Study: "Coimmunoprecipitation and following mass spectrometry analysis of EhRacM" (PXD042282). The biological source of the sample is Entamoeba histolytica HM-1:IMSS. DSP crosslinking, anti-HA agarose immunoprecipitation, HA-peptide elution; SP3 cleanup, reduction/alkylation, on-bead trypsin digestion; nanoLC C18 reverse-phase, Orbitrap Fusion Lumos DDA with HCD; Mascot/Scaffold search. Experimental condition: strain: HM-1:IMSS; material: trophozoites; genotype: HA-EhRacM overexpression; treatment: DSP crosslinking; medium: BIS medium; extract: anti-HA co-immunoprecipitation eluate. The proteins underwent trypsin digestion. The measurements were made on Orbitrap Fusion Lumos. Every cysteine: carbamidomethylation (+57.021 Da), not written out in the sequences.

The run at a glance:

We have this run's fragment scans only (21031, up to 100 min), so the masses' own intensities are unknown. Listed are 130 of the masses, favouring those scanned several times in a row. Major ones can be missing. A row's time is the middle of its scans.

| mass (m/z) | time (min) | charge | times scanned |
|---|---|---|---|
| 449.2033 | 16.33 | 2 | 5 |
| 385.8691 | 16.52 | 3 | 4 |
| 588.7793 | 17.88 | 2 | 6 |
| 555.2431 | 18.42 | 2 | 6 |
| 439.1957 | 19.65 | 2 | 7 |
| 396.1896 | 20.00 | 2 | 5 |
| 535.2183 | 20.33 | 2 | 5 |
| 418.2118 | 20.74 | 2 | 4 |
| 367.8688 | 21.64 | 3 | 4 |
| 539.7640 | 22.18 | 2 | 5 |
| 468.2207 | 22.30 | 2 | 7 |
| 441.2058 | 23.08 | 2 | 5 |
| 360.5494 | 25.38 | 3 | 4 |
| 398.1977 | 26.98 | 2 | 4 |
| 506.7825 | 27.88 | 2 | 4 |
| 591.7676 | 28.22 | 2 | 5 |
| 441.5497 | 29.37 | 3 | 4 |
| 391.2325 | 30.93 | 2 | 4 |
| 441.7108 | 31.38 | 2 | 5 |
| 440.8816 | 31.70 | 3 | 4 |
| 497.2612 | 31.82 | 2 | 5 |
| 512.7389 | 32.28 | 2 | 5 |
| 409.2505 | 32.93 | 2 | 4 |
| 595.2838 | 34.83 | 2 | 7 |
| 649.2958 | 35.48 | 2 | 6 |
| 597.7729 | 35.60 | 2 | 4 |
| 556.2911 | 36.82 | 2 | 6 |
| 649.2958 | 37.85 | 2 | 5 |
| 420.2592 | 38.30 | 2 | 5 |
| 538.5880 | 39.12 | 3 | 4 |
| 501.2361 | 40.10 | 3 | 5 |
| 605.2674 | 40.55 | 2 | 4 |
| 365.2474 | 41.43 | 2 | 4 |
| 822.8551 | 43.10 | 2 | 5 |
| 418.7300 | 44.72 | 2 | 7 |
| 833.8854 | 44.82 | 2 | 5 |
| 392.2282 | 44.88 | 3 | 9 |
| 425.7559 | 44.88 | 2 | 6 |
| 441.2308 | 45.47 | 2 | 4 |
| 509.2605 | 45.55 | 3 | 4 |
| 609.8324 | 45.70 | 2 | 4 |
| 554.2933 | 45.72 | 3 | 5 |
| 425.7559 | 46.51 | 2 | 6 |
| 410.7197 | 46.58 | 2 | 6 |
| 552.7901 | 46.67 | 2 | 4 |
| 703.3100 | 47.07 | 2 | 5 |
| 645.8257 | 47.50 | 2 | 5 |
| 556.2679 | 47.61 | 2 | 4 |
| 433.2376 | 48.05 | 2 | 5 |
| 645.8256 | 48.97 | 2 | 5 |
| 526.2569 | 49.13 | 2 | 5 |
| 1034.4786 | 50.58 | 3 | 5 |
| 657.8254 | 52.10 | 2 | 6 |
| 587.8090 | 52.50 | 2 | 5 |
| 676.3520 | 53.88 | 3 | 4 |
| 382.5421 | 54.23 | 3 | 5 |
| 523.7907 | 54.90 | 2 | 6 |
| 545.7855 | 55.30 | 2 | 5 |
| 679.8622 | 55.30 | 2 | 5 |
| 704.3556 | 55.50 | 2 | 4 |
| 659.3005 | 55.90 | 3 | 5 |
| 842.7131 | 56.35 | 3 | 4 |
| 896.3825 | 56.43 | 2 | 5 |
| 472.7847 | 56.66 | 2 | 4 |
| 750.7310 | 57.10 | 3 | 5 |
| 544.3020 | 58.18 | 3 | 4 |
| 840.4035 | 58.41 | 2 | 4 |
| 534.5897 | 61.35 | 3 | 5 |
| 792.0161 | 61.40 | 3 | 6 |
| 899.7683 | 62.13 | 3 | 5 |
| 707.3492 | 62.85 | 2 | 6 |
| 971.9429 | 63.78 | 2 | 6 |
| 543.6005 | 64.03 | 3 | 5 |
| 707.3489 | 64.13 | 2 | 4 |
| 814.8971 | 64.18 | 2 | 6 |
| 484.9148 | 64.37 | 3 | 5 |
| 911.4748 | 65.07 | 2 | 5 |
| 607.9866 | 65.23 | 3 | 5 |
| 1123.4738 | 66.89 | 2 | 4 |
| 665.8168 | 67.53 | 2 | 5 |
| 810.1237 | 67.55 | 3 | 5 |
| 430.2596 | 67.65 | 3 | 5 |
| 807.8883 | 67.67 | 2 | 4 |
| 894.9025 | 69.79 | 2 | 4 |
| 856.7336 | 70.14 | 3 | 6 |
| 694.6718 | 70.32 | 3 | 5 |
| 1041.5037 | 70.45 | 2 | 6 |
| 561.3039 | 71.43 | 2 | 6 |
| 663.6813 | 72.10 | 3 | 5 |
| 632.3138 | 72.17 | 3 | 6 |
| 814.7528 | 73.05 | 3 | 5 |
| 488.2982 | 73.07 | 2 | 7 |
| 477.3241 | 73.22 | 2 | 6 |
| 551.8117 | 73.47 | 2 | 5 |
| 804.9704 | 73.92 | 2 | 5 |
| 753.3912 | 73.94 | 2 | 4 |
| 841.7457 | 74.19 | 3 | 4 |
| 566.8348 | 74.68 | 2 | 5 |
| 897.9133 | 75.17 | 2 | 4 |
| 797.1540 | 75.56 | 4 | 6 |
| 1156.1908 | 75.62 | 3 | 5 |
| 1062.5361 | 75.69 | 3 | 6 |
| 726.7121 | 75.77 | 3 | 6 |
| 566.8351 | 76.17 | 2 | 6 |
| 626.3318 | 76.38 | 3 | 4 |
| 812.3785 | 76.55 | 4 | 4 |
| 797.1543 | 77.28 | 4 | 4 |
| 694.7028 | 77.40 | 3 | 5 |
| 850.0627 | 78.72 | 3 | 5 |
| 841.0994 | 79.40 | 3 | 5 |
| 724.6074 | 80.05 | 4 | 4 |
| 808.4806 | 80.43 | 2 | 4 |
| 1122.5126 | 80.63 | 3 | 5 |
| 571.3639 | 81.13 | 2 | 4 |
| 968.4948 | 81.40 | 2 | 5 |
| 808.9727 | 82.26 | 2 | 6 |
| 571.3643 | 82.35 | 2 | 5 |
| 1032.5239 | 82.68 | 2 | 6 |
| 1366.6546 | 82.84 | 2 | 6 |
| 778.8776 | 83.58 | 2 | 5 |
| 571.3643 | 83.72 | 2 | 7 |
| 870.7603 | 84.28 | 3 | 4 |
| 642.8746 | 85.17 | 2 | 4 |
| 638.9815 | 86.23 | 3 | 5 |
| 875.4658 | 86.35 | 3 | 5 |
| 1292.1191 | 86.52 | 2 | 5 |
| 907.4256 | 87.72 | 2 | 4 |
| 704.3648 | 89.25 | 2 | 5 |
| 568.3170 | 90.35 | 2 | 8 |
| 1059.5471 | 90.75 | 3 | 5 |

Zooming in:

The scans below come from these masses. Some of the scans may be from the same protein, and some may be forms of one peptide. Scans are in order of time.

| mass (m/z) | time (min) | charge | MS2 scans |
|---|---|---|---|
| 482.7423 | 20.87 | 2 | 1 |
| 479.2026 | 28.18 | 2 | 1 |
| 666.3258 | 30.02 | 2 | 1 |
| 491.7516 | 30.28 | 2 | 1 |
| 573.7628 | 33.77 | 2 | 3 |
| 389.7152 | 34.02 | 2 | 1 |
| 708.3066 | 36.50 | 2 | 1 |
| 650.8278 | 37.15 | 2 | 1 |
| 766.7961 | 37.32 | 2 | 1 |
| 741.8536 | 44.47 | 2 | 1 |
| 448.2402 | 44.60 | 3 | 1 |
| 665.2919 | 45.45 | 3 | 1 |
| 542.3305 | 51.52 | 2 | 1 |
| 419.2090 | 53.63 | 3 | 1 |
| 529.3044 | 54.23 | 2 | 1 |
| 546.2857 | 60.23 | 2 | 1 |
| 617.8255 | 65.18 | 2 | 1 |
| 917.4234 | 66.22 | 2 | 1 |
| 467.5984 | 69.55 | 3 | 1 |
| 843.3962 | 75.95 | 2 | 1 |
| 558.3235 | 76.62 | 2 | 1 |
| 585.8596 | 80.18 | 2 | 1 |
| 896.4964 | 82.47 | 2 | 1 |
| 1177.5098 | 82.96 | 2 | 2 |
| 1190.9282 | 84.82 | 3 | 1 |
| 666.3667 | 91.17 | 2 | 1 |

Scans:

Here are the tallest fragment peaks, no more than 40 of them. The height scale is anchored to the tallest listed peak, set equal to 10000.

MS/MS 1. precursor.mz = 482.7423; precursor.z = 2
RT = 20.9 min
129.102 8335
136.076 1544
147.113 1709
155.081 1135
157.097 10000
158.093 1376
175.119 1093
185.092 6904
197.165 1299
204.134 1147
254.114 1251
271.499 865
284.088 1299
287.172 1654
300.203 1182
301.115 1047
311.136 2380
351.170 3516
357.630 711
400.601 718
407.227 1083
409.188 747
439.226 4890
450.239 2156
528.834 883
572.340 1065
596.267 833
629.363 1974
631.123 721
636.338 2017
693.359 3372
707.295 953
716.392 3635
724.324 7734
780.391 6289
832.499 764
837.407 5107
Call: SPSGSVVM(+15.99)GK
Certainty: secure
From: DNA-directed RNA polymerase subunit (EHI_095890, C4M3E6)
Annotated peaks:
ion	m/z
y1-H2O+	129.10
y1+	147.11
a2+	157.10
b2+	185.09
y2+	204.13
b3-H2O+	254.11
y3-CH4SO+	287.17
b4-H2O+	311.14
y3+	351.17
y9-CH4SO++	407.23
y9++	439.23
y4+	450.24
y6-CH4SO+	572.34
y7-CH4SO+	629.36
y6+	636.34
y7+	693.36
y8-CH4SO+	716.39
y8+	780.39

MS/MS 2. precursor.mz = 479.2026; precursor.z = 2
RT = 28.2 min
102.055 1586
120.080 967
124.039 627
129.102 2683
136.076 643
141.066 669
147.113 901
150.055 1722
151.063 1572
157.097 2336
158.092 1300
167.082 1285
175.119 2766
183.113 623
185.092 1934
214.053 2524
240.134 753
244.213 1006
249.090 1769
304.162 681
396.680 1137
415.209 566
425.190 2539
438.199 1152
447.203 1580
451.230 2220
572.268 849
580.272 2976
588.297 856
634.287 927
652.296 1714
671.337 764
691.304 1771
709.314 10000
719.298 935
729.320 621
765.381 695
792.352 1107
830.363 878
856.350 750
Call: TM(+15.99)EEFER
Certainty: secure
From: SHSP domain-containing protein (EHI_184220, C4M9Z8)
Annotated peaks:
ion	m/z
imm(E)	102.06
imm(F)	120.08
y1-NH3+	158.09
y1+	175.12
b2-CH4SO+	185.09
b2+	249.09
y2+	304.16
p-CH4SO++	447.20
y3+	451.23
y4+	580.27
y5-H2O+	691.30
y5+	709.31
y6-CH4SO+	792.35
y6+	856.35
Likely interfering peptide: NAEKEVIEQM(+15.99)TK, charge 3, m/z 479.24; its peaks: y1+ 147.11, b5+ 572.27, y5+ 652.30, b6+ 671.34, y6+ 765.38

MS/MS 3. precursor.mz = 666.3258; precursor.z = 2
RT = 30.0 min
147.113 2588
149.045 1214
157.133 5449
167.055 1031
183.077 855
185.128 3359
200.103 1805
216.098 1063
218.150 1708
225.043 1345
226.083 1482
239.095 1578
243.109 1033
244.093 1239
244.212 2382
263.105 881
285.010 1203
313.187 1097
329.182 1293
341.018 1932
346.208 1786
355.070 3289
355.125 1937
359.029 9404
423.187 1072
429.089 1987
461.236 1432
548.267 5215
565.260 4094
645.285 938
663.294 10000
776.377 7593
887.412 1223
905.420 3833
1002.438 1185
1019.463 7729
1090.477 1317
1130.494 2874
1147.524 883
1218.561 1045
Call: LAQNEIDSDQAK
Certainty: secure
From: Uncharacterized protein (EHI_104580, C4LZ67)
Annotated peaks:
ion	m/z
y1+	147.11
a2+	157.13
b2+	185.13
internal AQ	200.10
internal NE-CO	216.10
y2+	218.15
internal NE-H2O	226.08
internal QN	243.11
internal NE	244.09
b3+	313.19
y3-NH3+	329.18
y3+	346.21
y4+	461.24
y5+	548.27
y10-H2O++	565.26
y6-H2O+	645.29
y6+	663.29
y7+	776.38
y8-H2O+	887.41
y8+	905.42
y9-NH3+	1002.44
y9+	1019.46
y10-NH3+	1130.49
y10+	1147.52
y11+	1218.56

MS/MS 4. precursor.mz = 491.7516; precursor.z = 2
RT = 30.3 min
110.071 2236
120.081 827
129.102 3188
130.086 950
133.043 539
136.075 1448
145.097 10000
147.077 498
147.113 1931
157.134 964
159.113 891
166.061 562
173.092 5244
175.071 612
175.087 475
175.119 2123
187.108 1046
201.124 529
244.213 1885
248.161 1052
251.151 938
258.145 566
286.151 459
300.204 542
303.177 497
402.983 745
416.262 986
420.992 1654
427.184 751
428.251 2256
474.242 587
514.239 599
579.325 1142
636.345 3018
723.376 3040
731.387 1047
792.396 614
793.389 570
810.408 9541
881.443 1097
Call: TASSGYLQR
Certainty: secure
From: DNA-directed RNA polymerase subunit (EHI_095890, C4M3E6)
Annotated peaks:
ion	m/z
imm(Y)	136.08
a2+	145.10
internal SS-CO	147.08
b2+	173.09
internal SS	175.07
y1+	175.12
y2-NH3+	286.15
y2+	303.18
y3+	416.26
y4+	579.33
y5+	636.35
y6+	723.38
y7-H2O+	792.40
y7-NH3+	793.39
y7+	810.41
y8+	881.44

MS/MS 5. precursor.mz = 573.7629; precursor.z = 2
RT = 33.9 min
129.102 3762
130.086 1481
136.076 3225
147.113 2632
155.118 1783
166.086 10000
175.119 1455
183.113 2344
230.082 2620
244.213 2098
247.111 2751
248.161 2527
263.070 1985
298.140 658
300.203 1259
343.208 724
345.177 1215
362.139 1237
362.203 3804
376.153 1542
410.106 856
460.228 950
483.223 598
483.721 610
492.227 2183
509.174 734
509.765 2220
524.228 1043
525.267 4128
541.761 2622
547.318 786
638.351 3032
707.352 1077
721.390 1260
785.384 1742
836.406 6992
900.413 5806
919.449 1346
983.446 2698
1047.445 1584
Call: VM(+15.99)DM(+15.99)LYNTK
Certainty: secure
From: Galactose-inhibitable lectin small subunit, putative (EHI_159870, B1N2V4)
Annotated peaks:
ion	m/z
y1-H2O+	129.10
y1-NH3+	130.09
imm(Y)	136.08
y1+	147.11
b2-CH4SO+	183.11
b2+	247.11
y2+	248.16
internal M(+15.99)D	263.07
b3-CH4SO+	298.14
y3-NH3+	345.18
b3+	362.14
y3+	362.20
internal DM(+15.99)L	376.15
internal M(+15.99)DM(+15.99)	410.11
y8-CH4SO++	492.23
b4+	509.17
y8++	524.23
y4+	525.27
p-CH4SO++	541.76
y5+	638.35
y6-CH4SO+	721.39
y6+	785.38
y7+	900.41
y8-CH4SO+	983.45
y8+	1047.45

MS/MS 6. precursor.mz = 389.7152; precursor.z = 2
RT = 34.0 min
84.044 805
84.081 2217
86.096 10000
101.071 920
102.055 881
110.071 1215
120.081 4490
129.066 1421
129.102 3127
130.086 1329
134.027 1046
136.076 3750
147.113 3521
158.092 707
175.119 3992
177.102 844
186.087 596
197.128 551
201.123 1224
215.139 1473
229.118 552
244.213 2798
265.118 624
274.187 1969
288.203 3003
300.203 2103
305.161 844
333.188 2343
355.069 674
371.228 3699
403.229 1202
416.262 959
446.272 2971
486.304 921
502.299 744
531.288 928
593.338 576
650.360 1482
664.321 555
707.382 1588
Call: AGGFIASR
Certainty: secure
From: DNA-directed RNA polymerase subunit (EHI_095890, C4M3E6)
Annotated peaks:
ion	m/z
imm(L/I)	86.10
a2+	101.07
imm(F)	120.08
b2+	129.07
a3+	158.09
y1+	175.12
b3+	186.09
y3+	333.19
y4+	446.27
y5+	593.34
y6+	650.36
y7+	707.38

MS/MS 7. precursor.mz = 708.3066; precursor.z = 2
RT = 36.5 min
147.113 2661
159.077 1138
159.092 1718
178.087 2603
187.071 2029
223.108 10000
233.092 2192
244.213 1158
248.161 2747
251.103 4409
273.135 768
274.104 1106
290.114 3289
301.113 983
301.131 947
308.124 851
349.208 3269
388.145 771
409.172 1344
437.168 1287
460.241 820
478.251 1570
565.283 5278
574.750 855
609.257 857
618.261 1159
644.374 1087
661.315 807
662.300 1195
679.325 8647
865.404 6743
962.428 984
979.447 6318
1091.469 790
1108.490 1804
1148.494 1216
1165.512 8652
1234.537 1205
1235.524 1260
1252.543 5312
Call: YSGENWNSETTK
Certainty: secure
From: Gfo/Idh/MocA-like oxidoreductase N-terminal domain-containing protein (EHI_121900, C4M5D6)
Annotated peaks:
ion	m/z
y1+	147.11
internal GE-CO	159.08
imm(W)	159.09
internal GE	187.07
a2+	223.11
b2-H2O+	233.09
y2+	248.16
b2+	251.10
internal NW-CO	273.14
internal SGE	274.10
b3-H2O+	290.11
internal GEN	301.11
internal NW	301.13
b3+	308.12
y3+	349.21
internal SGEN	388.15
a4+	409.17
b4+	437.17
y4-H2O+	460.24
y4+	478.25
y5+	565.28
y10-NH3++	574.75
y11-NH3++	618.26
y6-H2O+	661.32
y6-NH3+	662.30
y6+	679.33
y7+	865.40
y8-NH3+	962.43
y8+	979.45
y9-NH3+	1091.47
y9+	1108.49
y10-NH3+	1148.49
y10+	1165.51
y11-H2O+	1234.54
y11-NH3+	1235.52
y11+	1252.54

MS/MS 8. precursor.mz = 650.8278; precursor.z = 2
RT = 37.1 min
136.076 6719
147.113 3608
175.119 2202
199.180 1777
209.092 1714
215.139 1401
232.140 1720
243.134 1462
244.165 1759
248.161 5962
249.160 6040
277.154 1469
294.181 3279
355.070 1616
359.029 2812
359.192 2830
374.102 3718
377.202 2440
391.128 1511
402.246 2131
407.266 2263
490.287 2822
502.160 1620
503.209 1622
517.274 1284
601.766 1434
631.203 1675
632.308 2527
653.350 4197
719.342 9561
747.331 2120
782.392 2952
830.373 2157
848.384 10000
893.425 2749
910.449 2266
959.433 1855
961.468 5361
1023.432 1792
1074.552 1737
Call: EPLLESTNNQR
Certainty: secure
From: Galactose-inhibitable lectin small subunit, putative (EHI_159870, B1N2V4)
Annotated peaks:
ion	m/z
y1+	175.12
b2-H2O+	209.09
y5+	632.31
y6+	719.34
y7-H2O+	830.37
y7+	848.38
y8+	961.47
y9+	1074.55
Likely interfering peptide: EDM(+15.99)QEYLETK, charge 2, m/z 651.28; its peaks: y1+ 147.11, y2+ 248.16, y3+ 377.20, y4+ 490.29, y5+ 653.35, y6+ 782.39, y7+ 910.45

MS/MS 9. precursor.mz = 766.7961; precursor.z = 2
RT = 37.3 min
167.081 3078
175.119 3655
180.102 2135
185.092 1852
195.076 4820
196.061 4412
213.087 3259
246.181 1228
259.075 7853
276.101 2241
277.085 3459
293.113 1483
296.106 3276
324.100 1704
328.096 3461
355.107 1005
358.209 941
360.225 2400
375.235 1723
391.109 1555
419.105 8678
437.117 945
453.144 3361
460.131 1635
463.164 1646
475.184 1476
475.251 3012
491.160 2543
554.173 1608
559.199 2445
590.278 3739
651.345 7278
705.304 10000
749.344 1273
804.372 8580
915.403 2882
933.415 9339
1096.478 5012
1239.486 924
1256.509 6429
Call: EM(+15.99)CYEVDDDNVK
Certainty: secure
From: Galactose-inhibitable lectin small subunit, putative (EHI_159870, B1N2V4)
Annotated peaks:
ion	m/z
b2-CH4SO+	213.09
y2+	246.18
b2-H2O+	259.08
b2+	277.09
internal YE	293.11
internal CY-CO	296.11
internal CY	324.10
y3+	360.23
b3-H2O+	419.11
b3+	437.12
internal CYE	453.14
internal DDDN	460.13
y4+	475.25
y5+	590.28
y6+	705.30
y7+	804.37
y8-H2O+	915.40
y8+	933.42
y9+	1096.48
y10-NH3+	1239.49
y10+	1256.51

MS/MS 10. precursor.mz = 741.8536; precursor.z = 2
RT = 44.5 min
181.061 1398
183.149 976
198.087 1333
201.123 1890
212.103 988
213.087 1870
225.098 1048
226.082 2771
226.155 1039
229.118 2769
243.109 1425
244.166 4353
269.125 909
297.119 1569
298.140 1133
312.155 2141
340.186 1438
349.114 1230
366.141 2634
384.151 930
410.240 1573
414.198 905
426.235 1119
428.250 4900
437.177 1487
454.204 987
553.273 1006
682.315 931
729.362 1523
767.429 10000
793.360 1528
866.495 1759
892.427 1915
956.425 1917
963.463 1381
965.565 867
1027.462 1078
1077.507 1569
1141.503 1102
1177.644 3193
Call: IDINAYNTQQM(+15.99)R
Certainty: probable
From: Galactose-inhibitable lectin small subunit, putative (EHI_159870, B1N2V4)
Annotated peaks:
ion	m/z
a2+	201.12
b2+	229.12
y6-CH4SO+	729.36
y6+	793.36
y7-CH4SO+	892.43
y7+	956.43
y8-CH4SO+	963.46
y8+	1027.46
y9-CH4SO+	1077.51
y9+	1141.50
Likely interfering peptide: QNASAVEESSNDKPAEKPDVVPIEPSPK, charge 4, m/z 741.37; its peaks: b2+ 243.11, y2+ 244.17, y4+ 428.25, y7+ 767.43, y8+ 866.50, y9+ 965.57, y11+ 1177.64

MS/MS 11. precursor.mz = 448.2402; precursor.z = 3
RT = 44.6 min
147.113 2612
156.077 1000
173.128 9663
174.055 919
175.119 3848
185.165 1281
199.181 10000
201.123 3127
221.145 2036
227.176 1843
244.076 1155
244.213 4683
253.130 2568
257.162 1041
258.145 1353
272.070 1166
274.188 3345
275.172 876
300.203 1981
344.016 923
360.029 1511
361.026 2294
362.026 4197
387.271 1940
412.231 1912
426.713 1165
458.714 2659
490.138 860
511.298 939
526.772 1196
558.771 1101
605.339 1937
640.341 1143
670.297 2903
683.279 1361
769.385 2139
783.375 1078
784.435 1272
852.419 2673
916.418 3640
Call: LISIM(+15.99)EEVHQK
Certainty: secure
From: SHSP domain-containing protein (EHI_184220, C4M9Z8)
Annotated peaks:
ion	m/z
y1+	147.11
a2+	199.18
b2+	227.18
y2-H2O+	257.16
y2-NH3+	258.15
y2+	275.17
y3+	412.23
y7-CH4SO++	426.71
y7++	458.71
y4+	511.30
y9-CH4SO++	526.77
y9++	558.77
y5+	640.34
y6+	769.39
y7-CH4SO+	852.42
y7+	916.42

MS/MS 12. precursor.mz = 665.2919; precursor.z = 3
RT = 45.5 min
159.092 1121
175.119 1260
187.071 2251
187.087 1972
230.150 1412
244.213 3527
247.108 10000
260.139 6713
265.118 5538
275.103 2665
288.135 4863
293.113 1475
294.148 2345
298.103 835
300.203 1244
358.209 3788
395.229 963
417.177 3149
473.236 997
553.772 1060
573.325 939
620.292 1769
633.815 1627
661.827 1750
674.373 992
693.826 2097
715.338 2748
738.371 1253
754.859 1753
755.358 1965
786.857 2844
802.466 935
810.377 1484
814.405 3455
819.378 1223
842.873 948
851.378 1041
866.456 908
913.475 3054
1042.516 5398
Call: EYEGEFDEEKTETLM(+15.99)K
Certainty: probable
From: SHSP domain-containing protein (EHI_184220, C4M9Z8)
Annotated peaks:
ion	m/z
y2-CH4SO+	230.15
a2+	265.12
b2-H2O+	275.10
b2+	293.11
y2+	294.15
y9-H2O++	553.77
y5-CH4SO+	573.33
y10++	620.29
y11-CH4SO++	661.83
y6-CH4SO+	674.37
y11++	693.83
y6+	738.37
y13-CH4SO++	754.86
y13-CH4SO++ isotope	755.36
y13++	786.86
y7-CH4SO+	802.47
y14-CH4SO++	819.38
y14-NH3++	842.87
y14++	851.38
y7+	866.46

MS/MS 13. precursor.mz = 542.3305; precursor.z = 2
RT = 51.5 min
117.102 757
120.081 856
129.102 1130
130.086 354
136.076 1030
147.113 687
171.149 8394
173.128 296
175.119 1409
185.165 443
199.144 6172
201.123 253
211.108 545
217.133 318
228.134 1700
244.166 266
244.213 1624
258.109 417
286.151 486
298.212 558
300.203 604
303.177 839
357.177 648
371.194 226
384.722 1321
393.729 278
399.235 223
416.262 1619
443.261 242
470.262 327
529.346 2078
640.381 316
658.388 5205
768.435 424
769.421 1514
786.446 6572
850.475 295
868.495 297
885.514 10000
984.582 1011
Call: VVVQEIIQR
Certainty: secure
From: Galactose-inhibitable lectin small subunit, putative (EHI_159870, B1N2V4)
Annotated peaks:
ion	m/z
a2+	171.15
y1+	175.12
b2+	199.14
internal VQ	228.13
internal QE	258.11
y2-NH3+	286.15
b3+	298.21
y2+	303.18
internal VQE	357.18
internal QEI	371.19
y6-H2O++	384.72
y6++	393.73
y3-NH3+	399.24
y3+	416.26
y7++	443.26
internal VQEI	470.26
y4+	529.35
y5-H2O+	640.38
y5+	658.39
y6-H2O+	768.44
y6-NH3+	769.42
y6+	786.45
y7-NH3+	868.50
y7+	885.51
y8+	984.58

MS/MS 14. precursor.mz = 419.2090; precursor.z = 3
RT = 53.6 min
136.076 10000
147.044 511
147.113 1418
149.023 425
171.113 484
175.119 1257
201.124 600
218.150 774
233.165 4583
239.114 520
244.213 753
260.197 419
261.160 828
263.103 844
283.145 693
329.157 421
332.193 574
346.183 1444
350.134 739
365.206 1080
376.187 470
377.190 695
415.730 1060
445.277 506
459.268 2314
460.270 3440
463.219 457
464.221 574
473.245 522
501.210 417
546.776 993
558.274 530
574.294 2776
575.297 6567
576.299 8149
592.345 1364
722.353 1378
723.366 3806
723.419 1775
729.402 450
Call: YFDTHFINAK
Certainty: secure
From: Gfo/Idh/MocA-like oxidoreductase N-terminal domain-containing protein (EHI_121900, C4M5D6)
Annotated peaks:
ion	m/z
imm(Y)	136.08
y1+	147.11
y2-NH3+	201.12
y2+	218.15
a2+	283.15
y3+	332.19
y6++	365.21
y7++	415.73
y4+	445.28
y8++	473.25
internal FDTH	501.21
y9++	546.78
y5+	592.35
y6+	729.40
Likely interfering peptide: LFDIGNR, charge 2, m/z 417.73; its peaks: y1+ 175.12, b2+ 261.16, y3+ 346.18, b3+ 376.19, y4+ 459.27, y5+ 574.29

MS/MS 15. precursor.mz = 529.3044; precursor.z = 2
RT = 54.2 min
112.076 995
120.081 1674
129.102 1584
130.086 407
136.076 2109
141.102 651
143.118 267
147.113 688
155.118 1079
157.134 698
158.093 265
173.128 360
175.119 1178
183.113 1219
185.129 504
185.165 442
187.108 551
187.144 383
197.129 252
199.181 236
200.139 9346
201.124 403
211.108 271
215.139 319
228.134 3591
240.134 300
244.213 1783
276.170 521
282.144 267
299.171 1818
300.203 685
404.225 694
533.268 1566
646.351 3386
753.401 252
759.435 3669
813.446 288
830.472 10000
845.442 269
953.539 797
Call: NIALLEQTR
Certainty: secure
From: Uncharacterized protein (EHI_104580, C4LZ67)
Annotated peaks:
ion	m/z
internal IA-CO	157.13
y1-NH3+	158.09
y1+	175.12
internal IA	185.13
a2+	200.14
b2-NH3+	211.11
b2+	228.13
y2+	276.17
b3-NH3+	282.14
b3+	299.17
y3+	404.23
y4+	533.27
y5+	646.35
y6+	759.44
y7-NH3+	813.45
y7+	830.47

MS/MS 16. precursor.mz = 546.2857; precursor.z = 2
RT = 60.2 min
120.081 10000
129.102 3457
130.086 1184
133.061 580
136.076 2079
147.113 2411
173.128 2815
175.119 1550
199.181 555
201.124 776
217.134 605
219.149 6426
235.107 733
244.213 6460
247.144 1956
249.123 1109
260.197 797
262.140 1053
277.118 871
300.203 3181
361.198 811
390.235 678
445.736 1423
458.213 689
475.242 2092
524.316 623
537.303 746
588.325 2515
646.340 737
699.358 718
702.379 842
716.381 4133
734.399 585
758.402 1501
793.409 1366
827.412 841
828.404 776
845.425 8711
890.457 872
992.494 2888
Call: VFEQINWR
Certainty: secure
From: SHSP domain-containing protein (EHI_184220, C4M9Z8)
Annotated peaks:
ion	m/z
imm(F)	120.08
y1+	175.12
a2+	219.15
b2+	247.14
internal FE-CO	249.12
internal FE	277.12
y2+	361.20
y3-NH3+	458.21
y3+	475.24
y4+	588.33
y5-NH3+	699.36
y5+	716.38
y6-H2O+	827.41
y6-NH3+	828.40
y6+	845.43
y7+	992.49

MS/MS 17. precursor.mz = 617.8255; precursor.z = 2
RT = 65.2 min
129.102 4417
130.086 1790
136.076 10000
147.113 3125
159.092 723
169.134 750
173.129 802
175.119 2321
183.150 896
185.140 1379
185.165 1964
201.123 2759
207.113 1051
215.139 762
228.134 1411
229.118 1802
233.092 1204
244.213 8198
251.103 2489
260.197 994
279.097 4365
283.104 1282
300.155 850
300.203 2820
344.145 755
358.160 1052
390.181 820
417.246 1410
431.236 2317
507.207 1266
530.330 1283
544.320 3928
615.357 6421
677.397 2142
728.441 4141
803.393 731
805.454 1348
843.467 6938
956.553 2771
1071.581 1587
Call: YDIDLALANAR
Certainty: secure
From: DNA-directed RNA polymerase subunit (EHI_095890, C4M3E6)
Annotated peaks:
ion	m/z
imm(Y)	136.08
y1+	175.12
internal DI-CO	201.12
internal DI	229.12
a2+	251.10
b2+	279.10
internal DLA	300.16
internal DID	344.15
y4+	431.24
b4+	507.21
y5+	544.32
y6+	615.36
y7+	728.44
y8+	843.47
y9+	956.55
y10+	1071.58

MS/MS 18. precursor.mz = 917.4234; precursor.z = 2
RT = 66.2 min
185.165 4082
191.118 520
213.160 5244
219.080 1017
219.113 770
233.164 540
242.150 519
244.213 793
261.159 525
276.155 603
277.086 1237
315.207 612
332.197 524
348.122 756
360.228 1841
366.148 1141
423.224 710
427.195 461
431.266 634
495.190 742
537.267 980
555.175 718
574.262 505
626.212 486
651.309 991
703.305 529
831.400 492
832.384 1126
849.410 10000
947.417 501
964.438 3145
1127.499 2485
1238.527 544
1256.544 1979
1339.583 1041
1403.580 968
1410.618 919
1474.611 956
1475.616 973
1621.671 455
Call: VLFAM(+15.99)EYDPTNNFEK
Certainty: secure
From: Galactose-inhibitable lectin small subunit, putative (EHI_159870, B1N2V4)
Annotated peaks:
ion	m/z
a2+	185.17
internal FA-CO	191.12
b2+	213.16
internal AM(+15.99)	219.08
internal FA	219.11
internal LF-CO	233.16
internal LF	261.16
y2+	276.16
internal M(+15.99)E	277.09
internal LFA	332.20
internal AM(+15.99)E	348.12
b3+	360.23
internal FAM(+15.99)	366.15
y3+	423.22
internal PTNN	427.20
b4+	431.27
internal FAM(+15.99)E	495.19
y4+	537.27
internal M(+15.99)EYD	555.18
internal PTNNF	574.26
y5+	651.31
internal PTNNFE	703.31
y7-H2O+	831.40
y7-NH3+	832.38
y7+	849.41
y8-NH3+	947.42
y8+	964.44
y9+	1127.50
y10-H2O+	1238.53
y10+	1256.54
y11-CH4SO+	1339.58
y11+	1403.58
y12-CH4SO+	1410.62
y12+	1474.61
y12+ isotope	1475.62
y13+	1621.67

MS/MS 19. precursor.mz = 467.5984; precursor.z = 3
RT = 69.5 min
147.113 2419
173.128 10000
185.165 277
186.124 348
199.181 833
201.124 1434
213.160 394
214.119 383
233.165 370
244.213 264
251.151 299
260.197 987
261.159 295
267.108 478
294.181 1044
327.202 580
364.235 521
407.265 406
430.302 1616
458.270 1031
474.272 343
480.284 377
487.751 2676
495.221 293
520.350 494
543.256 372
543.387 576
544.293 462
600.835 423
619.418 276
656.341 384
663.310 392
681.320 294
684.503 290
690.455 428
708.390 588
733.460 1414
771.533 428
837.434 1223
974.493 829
Call: TVLIHEIDSVFK
Certainty: secure
From: DNA-directed RNA polymerase subunit (EHI_095890, C4M3E6)
Annotated peaks:
ion	m/z
y1+	147.11
a2+	173.13
internal VL-CO	185.17
b2+	201.12
internal VL	213.16
internal IH	251.15
internal HE	267.11
y2+	294.18
internal LIH	364.24
y4+	480.28
y8++	487.75
internal HEID	495.22
y9++	544.29
y10++	600.84
y6+	708.39
y7+	837.43
y8+	974.49

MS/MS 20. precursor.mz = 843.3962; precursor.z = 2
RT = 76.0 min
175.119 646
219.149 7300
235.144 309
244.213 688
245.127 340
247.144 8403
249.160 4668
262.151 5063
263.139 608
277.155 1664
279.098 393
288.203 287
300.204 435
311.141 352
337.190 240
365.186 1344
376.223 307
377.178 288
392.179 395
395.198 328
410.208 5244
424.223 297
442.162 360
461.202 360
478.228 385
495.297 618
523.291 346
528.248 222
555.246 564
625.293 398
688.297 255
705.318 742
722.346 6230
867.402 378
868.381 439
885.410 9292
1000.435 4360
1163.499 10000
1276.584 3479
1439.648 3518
Call: FVYIYDYPFTDSR
Certainty: secure
From: Galactose-inhibitable lectin small subunit, putative (EHI_159870, B1N2V4)
Annotated peaks:
ion	m/z
y1+	175.12
a2+	219.15
internal VY-CO	235.14
y2-NH3+	245.13
b2+	247.14
internal YI-CO	249.16
y2+	262.15
internal VY	263.14
internal YI	277.16
internal YD	279.10
internal VYI	376.22
y3+	377.18
internal IYD	392.18
b3+	410.21
internal YDY	442.16
y4-NH3+	461.20
y4+	478.23
a4+	495.30
b4+	523.29
internal YIYD	555.25
y5+	625.29
y6-NH3+	705.32
y6+	722.35
y7-H2O+	867.40
y7-NH3+	868.38
y7+	885.41
y8+	1000.44
y9+	1163.50
y10+	1276.58
y11+	1439.65

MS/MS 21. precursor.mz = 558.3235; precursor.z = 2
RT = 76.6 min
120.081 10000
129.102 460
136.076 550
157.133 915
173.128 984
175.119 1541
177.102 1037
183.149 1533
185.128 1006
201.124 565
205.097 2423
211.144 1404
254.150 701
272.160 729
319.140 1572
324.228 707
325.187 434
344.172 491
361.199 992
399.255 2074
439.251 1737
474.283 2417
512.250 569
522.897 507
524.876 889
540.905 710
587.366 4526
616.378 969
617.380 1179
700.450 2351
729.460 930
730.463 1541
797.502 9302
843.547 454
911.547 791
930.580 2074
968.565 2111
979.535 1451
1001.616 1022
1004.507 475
Call: FGNPLIIWR
Certainty: secure
From: Galactose-inhibitable lectin small subunit, putative (EHI_159870, B1N2V4)
Annotated peaks:
ion	m/z
imm(F)	120.08
y1+	175.12
a2+	177.10
internal PL-CO	183.15
b2+	205.10
internal PL	211.14
b3+	319.14
internal PLI	324.23
internal NPL	325.19
y2-NH3+	344.17
y2+	361.20
y6++	399.26
y3+	474.28
b5-NH3+	512.25
y4+	587.37
y5+	700.45
y6+	797.50
y7+	911.55
y8+	968.57

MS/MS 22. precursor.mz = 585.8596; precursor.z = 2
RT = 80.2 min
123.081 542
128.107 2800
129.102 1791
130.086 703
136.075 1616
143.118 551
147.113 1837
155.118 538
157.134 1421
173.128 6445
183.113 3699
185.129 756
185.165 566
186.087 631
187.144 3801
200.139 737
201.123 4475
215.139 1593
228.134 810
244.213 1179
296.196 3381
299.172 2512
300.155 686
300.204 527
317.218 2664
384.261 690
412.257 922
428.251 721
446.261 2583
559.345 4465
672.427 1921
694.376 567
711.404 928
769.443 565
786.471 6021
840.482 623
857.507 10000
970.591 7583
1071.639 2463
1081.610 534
Call: VTLANIIEGIK
Certainty: secure
From: DNA-directed RNA polymerase subunit (EHI_095890, C4M3E6)
Annotated peaks:
ion	m/z
y1-H2O+	129.10
y1-NH3+	130.09
y1+	147.11
internal LA-CO	157.13
a2+	173.13
b2-H2O+	183.11
internal LA	185.13
internal AN	186.09
internal TL-CO	187.14
internal NI-CO	200.14
b2+	201.12
internal TL	215.14
internal NI	228.13
b3-H2O+	296.20
internal LAN	299.17
internal IEG	300.16
y3+	317.22
internal LANI	412.26
y4-H2O+	428.25
y4+	446.26
y5+	559.35
y6+	672.43
y7-NH3+	769.44
y7+	786.47
y8-NH3+	840.48
y8+	857.51
y9+	970.59
y10+	1071.64

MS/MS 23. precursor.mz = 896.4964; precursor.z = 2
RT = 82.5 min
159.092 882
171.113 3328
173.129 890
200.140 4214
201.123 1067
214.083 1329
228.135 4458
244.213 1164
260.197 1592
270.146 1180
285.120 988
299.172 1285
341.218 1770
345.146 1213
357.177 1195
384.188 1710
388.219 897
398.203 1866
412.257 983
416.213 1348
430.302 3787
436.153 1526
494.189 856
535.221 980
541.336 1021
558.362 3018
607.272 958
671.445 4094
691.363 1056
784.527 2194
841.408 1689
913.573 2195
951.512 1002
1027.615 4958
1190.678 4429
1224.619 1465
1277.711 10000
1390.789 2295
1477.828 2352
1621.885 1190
Call: VAGSSLSYNEIIQGLIK
Certainty: secure
From: Uncharacterized protein (EHI_104580, C4LZ67)
Annotated peaks:
ion	m/z
b2+	171.11
internal SL-CO	173.13
a3+	200.14
internal SL	201.12
b3+	228.14
y2+	260.20
internal IQG	299.17
internal NEI	357.18
b5-H2O+	384.19
internal IIQG	412.26
y4+	430.30
internal SYNE	494.19
y5-NH3+	541.34
y5+	558.36
y6+	671.45
y7+	784.53
y8+	913.57
y9+	1027.62
y10+	1190.68
y11+	1277.71
y12+	1390.79
y13+	1477.83
y15+	1621.89

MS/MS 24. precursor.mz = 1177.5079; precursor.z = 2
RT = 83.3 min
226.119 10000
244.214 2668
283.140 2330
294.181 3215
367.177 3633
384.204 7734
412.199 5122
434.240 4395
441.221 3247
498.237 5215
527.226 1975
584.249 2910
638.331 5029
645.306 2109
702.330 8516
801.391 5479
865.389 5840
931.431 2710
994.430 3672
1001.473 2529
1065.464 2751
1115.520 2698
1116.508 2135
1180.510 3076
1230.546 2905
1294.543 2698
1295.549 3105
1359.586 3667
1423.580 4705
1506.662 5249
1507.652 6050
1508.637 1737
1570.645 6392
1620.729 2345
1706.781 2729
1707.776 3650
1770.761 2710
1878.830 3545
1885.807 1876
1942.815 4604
Call: GPAWGNSLFEDNAEYGFGM(+15.99)FK isolated at M+1
Certainty: probable
From: pyruvate dehydrogenase (NADP(+)) (EHI_051060, C4LTX6)
Annotated peaks:
ion	m/z
b3+	226.12
y2+	294.18
a4+	384.20
b4+	412.20
y4-CH4SO+	434.24
y3+	441.22
y4+	498.24
y6-CH4SO+	638.33
y5+	645.31
y6+	702.33
y7-CH4SO+	801.39
y7+	865.39
y8+	994.43
y9-CH4SO+	1001.47
y9+	1065.46
y10-CH4SO+	1115.52
y11-CH4SO+	1230.55
y11+	1294.54
y11+ isotope	1295.55
b13+	1359.59
y12+	1423.58
y13+	1570.65
y15+	1770.76

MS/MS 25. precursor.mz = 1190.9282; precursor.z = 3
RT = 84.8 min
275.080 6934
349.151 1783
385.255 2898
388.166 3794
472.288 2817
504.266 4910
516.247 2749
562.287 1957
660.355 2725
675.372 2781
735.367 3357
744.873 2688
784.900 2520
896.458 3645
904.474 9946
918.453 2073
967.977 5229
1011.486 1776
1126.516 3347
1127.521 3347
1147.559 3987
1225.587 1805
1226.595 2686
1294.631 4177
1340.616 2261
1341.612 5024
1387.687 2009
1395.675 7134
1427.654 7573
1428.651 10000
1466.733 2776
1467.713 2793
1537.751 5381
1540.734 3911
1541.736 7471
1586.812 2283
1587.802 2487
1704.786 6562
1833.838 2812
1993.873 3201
Call: VVYEAIENPNKETVSNFVAATFNEPFGVDIEK
Certainty: probable
From: SHSP domain-containing protein (EHI_184220, C4M9Z8)
Annotated peaks:
ion	m/z
internal SNF	349.15
y4+	504.27
internal PFGVD	516.25
b5+	562.29
y6+	660.36
b6+	675.37
b13-H2O++	735.37
b14-H2O++	784.90
y8+	904.47
b8+	918.45
b17++	967.98
y10+	1147.56
y11+	1294.63
y12+	1395.68
y13+	1466.73
y14+	1537.75
b14+	1586.81
b14+ isotope	1587.80
Likely interfering peptide: CNLCEYLSDVDDNYFSPLR, charge 2, m/z 1190.52; its peaks: b2+ 275.08, y3+ 385.26, b3+ 388.17, y4+ 472.29, y7+ 896.46, y8+ 1011.49, y9+ 1126.52, y10+ 1225.59, y11+ 1340.62, y13+ 1540.73

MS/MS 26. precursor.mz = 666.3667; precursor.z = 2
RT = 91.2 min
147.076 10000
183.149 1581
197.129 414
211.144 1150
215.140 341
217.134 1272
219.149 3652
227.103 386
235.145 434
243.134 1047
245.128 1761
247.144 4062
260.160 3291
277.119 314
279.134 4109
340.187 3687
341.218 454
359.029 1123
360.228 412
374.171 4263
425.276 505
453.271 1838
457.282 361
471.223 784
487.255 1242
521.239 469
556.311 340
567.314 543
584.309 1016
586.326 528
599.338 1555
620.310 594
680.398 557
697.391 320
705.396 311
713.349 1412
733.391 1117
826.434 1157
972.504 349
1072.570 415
Call: FVLPFEPIELQ
Certainty: secure
From: Gfo/Idh/MocA-like oxidoreductase N-terminal domain-containing protein (EHI_121900, C4M5D6)
Annotated peaks:
ion	m/z
y1+	147.08
internal LP-CO	183.15
internal LP	211.14
internal PF-CO	217.13
a2+	219.15
internal EP	227.10
y2-NH3+	243.13
internal PF	245.13
b2+	247.14
y2+	260.16
internal FE	277.12
internal EPI	340.19
b3+	360.23
internal PFE	374.17
internal PIEL	453.27
b4+	457.28
internal PFEP	471.22
internal LPFE	487.26
internal PFEPI	584.31
y5+	599.34
a6+	705.40
internal PFEPIE	713.35
b6+	733.39
y8+	972.50
b9+	1072.57

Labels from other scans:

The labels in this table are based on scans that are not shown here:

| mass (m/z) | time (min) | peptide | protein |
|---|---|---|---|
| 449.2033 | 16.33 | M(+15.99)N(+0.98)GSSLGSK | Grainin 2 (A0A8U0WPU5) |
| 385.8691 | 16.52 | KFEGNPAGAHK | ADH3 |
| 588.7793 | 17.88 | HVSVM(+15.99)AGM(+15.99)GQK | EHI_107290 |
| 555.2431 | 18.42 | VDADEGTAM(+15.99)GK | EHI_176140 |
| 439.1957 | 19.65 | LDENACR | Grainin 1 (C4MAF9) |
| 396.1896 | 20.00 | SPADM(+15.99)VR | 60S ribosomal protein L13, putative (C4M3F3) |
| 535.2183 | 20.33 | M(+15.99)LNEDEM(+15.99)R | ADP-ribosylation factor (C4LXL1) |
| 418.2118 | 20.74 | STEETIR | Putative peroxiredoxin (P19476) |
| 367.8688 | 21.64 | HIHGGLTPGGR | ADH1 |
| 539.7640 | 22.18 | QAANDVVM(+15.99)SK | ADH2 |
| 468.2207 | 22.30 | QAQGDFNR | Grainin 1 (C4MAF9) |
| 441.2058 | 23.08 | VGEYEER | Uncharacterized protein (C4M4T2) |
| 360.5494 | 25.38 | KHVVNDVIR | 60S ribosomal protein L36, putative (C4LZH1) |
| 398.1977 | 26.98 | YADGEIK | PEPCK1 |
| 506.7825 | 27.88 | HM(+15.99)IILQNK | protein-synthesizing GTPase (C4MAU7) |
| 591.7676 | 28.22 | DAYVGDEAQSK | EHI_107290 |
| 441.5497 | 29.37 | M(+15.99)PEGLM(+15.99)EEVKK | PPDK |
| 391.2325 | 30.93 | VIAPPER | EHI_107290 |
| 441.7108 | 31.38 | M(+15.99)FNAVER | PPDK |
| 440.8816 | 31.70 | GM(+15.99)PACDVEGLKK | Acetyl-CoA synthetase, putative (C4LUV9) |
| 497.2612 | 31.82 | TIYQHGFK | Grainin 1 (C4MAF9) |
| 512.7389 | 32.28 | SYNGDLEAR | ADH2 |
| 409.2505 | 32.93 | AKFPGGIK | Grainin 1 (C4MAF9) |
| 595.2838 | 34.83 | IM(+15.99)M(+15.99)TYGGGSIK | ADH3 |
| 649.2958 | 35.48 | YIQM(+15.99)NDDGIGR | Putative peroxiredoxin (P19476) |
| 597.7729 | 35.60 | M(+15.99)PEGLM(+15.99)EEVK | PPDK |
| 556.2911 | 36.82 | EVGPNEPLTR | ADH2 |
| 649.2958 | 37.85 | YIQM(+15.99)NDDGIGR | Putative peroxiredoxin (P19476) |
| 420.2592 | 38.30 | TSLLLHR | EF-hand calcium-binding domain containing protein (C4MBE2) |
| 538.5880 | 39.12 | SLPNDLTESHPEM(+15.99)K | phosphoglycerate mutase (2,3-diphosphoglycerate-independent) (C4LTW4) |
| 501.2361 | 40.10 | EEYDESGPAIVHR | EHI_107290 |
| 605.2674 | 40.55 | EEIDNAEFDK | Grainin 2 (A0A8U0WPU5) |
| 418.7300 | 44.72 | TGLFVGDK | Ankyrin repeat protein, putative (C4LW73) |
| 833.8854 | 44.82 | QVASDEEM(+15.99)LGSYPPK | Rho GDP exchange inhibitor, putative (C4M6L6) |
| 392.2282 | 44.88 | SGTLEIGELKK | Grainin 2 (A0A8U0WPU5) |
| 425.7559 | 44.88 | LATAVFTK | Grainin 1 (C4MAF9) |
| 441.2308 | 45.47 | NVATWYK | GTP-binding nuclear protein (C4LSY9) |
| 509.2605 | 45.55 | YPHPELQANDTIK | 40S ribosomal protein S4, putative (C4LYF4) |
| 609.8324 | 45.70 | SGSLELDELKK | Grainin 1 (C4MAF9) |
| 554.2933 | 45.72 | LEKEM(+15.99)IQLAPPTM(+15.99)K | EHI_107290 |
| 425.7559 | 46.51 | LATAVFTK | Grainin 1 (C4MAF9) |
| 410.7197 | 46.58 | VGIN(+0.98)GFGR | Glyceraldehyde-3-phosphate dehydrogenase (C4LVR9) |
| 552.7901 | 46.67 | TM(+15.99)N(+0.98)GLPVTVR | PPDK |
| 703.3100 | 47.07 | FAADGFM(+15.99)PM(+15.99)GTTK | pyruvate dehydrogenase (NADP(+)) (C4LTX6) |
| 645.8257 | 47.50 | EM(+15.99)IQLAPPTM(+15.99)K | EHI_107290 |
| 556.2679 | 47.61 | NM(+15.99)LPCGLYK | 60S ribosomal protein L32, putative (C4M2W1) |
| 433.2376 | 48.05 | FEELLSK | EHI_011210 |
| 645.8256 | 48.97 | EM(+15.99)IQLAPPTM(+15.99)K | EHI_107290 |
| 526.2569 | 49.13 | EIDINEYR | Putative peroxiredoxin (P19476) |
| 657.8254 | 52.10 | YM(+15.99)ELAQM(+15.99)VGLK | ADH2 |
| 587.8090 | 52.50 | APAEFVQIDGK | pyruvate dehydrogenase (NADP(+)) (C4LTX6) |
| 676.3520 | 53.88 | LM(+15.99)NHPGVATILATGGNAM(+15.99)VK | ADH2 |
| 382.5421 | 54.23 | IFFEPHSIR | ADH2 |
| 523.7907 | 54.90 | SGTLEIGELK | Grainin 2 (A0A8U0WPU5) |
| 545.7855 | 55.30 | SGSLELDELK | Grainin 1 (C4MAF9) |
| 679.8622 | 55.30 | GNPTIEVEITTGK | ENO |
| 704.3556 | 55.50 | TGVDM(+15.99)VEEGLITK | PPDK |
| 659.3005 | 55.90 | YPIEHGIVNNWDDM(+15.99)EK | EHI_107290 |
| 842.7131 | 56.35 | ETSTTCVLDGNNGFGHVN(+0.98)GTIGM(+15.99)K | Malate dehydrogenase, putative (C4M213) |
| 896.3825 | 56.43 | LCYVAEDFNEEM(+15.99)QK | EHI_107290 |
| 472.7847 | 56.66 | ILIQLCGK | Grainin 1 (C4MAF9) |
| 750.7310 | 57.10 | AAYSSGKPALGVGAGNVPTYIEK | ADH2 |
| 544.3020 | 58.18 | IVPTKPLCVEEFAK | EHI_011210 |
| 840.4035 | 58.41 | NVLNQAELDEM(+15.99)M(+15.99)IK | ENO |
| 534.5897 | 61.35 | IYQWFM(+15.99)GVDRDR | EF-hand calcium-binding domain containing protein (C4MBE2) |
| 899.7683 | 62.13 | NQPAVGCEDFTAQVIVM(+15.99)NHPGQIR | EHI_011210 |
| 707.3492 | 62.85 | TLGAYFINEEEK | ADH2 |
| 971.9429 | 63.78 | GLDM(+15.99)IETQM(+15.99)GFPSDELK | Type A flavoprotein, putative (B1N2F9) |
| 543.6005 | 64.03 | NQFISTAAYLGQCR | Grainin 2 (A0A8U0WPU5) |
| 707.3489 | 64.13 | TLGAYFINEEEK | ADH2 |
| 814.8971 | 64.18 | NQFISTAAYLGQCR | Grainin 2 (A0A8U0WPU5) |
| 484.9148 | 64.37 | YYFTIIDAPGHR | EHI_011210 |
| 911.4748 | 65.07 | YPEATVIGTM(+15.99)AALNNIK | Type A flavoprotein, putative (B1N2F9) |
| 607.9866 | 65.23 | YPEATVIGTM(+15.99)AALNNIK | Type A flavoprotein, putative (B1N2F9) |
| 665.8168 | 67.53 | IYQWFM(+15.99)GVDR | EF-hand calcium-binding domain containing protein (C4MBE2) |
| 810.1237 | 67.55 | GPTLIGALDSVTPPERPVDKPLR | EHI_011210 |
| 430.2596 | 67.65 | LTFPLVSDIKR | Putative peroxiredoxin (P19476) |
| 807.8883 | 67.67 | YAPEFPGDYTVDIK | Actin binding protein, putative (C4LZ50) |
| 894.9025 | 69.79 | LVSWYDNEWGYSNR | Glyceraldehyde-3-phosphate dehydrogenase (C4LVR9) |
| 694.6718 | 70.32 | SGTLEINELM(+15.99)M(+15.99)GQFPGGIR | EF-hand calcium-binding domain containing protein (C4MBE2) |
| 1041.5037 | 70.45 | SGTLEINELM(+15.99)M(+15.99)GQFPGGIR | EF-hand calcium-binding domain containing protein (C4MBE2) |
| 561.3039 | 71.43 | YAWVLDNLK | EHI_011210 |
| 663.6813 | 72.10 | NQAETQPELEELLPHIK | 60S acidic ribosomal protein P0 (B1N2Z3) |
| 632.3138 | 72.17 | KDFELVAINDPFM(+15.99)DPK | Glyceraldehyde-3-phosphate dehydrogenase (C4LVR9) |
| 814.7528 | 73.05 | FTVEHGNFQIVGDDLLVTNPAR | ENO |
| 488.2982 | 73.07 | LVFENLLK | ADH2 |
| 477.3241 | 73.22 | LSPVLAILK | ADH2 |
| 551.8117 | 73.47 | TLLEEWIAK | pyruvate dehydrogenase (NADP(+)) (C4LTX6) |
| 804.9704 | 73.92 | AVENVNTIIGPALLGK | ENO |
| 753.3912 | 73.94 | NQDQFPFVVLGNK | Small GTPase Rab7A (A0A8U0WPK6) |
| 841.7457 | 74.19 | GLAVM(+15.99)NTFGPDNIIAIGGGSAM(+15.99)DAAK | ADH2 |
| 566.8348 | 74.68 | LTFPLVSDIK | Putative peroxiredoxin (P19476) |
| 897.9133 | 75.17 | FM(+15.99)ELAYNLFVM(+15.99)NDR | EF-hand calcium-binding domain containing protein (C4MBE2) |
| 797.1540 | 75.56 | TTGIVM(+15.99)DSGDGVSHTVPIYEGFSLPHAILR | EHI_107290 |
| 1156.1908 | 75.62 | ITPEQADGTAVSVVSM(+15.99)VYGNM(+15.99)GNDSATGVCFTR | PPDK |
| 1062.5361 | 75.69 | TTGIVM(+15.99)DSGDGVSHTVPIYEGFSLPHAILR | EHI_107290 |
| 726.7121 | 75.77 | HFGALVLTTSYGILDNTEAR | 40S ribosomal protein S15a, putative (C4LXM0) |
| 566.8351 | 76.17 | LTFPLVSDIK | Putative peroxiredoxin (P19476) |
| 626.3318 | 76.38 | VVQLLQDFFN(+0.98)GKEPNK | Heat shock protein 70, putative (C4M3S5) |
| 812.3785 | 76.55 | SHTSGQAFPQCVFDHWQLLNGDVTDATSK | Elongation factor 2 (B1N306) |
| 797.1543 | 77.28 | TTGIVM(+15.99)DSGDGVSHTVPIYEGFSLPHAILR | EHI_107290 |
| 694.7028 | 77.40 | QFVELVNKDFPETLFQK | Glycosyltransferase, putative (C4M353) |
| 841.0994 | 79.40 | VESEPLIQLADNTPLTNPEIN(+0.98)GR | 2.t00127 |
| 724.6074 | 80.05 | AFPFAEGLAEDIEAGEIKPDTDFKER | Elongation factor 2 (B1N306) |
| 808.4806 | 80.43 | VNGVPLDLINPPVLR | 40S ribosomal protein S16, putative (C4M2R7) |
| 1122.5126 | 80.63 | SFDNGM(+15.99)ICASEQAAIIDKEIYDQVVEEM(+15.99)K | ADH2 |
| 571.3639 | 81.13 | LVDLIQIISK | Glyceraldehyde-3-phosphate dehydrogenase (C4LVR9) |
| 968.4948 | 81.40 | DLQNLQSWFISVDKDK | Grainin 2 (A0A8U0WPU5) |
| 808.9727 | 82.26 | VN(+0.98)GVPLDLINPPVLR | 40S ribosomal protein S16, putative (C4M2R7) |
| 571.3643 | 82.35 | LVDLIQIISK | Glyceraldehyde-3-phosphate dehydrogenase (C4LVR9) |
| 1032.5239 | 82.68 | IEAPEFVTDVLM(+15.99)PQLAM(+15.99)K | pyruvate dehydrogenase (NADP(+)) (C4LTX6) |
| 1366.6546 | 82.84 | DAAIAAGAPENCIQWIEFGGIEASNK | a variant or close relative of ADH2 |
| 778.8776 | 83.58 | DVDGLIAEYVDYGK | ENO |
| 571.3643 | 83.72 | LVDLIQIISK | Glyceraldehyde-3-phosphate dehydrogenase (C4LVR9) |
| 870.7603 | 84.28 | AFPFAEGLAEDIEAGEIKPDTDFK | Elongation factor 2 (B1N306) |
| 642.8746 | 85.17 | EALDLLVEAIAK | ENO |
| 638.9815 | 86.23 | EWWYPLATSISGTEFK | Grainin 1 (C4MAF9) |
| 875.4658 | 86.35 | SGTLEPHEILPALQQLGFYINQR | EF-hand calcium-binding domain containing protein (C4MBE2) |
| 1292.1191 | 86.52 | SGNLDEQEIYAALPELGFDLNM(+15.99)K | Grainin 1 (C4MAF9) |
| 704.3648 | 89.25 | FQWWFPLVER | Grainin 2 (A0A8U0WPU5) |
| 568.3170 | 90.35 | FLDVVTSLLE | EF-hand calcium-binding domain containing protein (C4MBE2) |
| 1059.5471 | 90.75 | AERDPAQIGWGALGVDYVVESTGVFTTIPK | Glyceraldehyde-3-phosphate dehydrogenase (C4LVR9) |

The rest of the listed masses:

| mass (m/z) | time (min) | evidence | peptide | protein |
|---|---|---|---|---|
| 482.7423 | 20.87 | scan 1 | SPSGSVVM(+15.99)GK | DNA-directed RNA polymerase subunit (C4M3E6) |
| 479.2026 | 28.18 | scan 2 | TM(+15.99)EEFER | SHSP domain-containing protein (C4M9Z8) |
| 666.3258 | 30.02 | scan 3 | LAQNEIDSDQAK | Uncharacterized protein (C4LZ67) |
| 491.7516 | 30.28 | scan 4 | TASSGYLQR | DNA-directed RNA polymerase subunit (C4M3E6) |
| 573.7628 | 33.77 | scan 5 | VM(+15.99)DM(+15.99)LYNTK | Galactose-inhibitable lectin small subunit, putative (B1N2V4) |
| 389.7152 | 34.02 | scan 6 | AGGFIASR | DNA-directed RNA polymerase subunit (C4M3E6) |
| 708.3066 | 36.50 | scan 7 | YSGENWNSETTK | Gfo/Idh/MocA-like oxidoreductase N-terminal domain-containing protein (C4M5D6) |
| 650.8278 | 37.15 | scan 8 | EPLLESTNNQR | Galactose-inhibitable lectin small subunit, putative (B1N2V4) |
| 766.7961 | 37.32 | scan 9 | EM(+15.99)CYEVDDDNVK | Galactose-inhibitable lectin small subunit, putative (B1N2V4) |
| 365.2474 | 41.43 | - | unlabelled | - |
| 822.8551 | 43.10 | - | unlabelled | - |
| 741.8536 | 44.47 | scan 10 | IDINAYNTQQM(+15.99)R | Galactose-inhibitable lectin small subunit, putative (B1N2V4) |
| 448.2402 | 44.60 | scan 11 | LISIM(+15.99)EEVHQK | SHSP domain-containing protein (C4M9Z8) |
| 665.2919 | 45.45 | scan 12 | EYEGEFDEEKTETLM(+15.99)K | SHSP domain-containing protein (C4M9Z8) |
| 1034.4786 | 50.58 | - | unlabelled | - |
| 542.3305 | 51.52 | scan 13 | VVVQEIIQR | Galactose-inhibitable lectin small subunit, putative (B1N2V4) |
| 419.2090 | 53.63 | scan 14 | YFDTHFINAK | Gfo/Idh/MocA-like oxidoreductase N-terminal domain-containing protein (C4M5D6) |
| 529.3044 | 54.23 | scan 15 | NIALLEQTR | Uncharacterized protein (C4LZ67) |
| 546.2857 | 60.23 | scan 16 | VFEQINWR | SHSP domain-containing protein (C4M9Z8) |
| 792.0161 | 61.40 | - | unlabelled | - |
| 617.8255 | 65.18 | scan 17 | YDIDLALANAR | DNA-directed RNA polymerase subunit (C4M3E6) |
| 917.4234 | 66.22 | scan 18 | VLFAM(+15.99)EYDPTNNFEK | Galactose-inhibitable lectin small subunit, putative (B1N2V4) |
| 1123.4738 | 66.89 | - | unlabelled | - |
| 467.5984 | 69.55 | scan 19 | TVLIHEIDSVFK | DNA-directed RNA polymerase subunit (C4M3E6) |
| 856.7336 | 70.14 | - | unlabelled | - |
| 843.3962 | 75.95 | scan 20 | FVYIYDYPFTDSR | Galactose-inhibitable lectin small subunit, putative (B1N2V4) |
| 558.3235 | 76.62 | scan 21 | FGNPLIIWR | Galactose-inhibitable lectin small subunit, putative (B1N2V4) |
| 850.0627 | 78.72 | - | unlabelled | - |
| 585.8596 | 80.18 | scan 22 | VTLANIIEGIK | DNA-directed RNA polymerase subunit (C4M3E6) |
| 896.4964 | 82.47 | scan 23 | VAGSSLSYNEIIQGLIK | Uncharacterized protein (C4LZ67) |
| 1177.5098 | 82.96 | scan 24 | GPAWGNSLFEDNAEYGFGM(+15.99)FK isolated at M+1 | pyruvate dehydrogenase (NADP(+)) (C4LTX6) |
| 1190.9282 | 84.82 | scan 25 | VVYEAIENPNKETVSNFVAATFNEPFGVDIEK | SHSP domain-containing protein (C4M9Z8) |
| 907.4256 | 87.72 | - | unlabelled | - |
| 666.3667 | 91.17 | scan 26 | FVLPFEPIELQ | Gfo/Idh/MocA-like oxidoreductase N-terminal domain-containing protein (C4M5D6) |

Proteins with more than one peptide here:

- Scans 1, 4, 6, 17, 19 and 22: 6 peptides of DNA-directed RNA polymerase subunit (EHI_095890, C4M3E6). These scans cover residues 830-840, 935-942, 970-978, 1207-1217, 1467-1478 and 1543-1552 of its 1570 residues.
- Scans 2, 11, 12, 16 and 25: 5 peptides of SHSP domain-containing protein (EHI_184220, C4M9Z8). These scans cover residues 14-40, 50-88 and 371-378 of its 512 residues.
- Scans 3, 15 and 23: 3 peptides of Uncharacterized protein (EHI_104580, C4LZ67). These scans cover residues 48-64, 102-113 and 162-170 of its 251 residues.
- Scans 5, 8, 9, 10, 13, 18, 20 and 21: 8 peptides of Galactose-inhibitable lectin small subunit, putative (EHI_159870, B1N2V4). These scans cover residues 21-29, 38-52, 74-85, 115-132, 135-158 and 198-209 of its 257 residues.
- Scans 7, 14 and 26: 3 peptides of Gfo/Idh/MocA-like oxidoreductase N-terminal domain-containing protein (EHI_121900, C4M5D6). These scans cover residues 99-108, 271-282 and 290-300 of its 300 residues.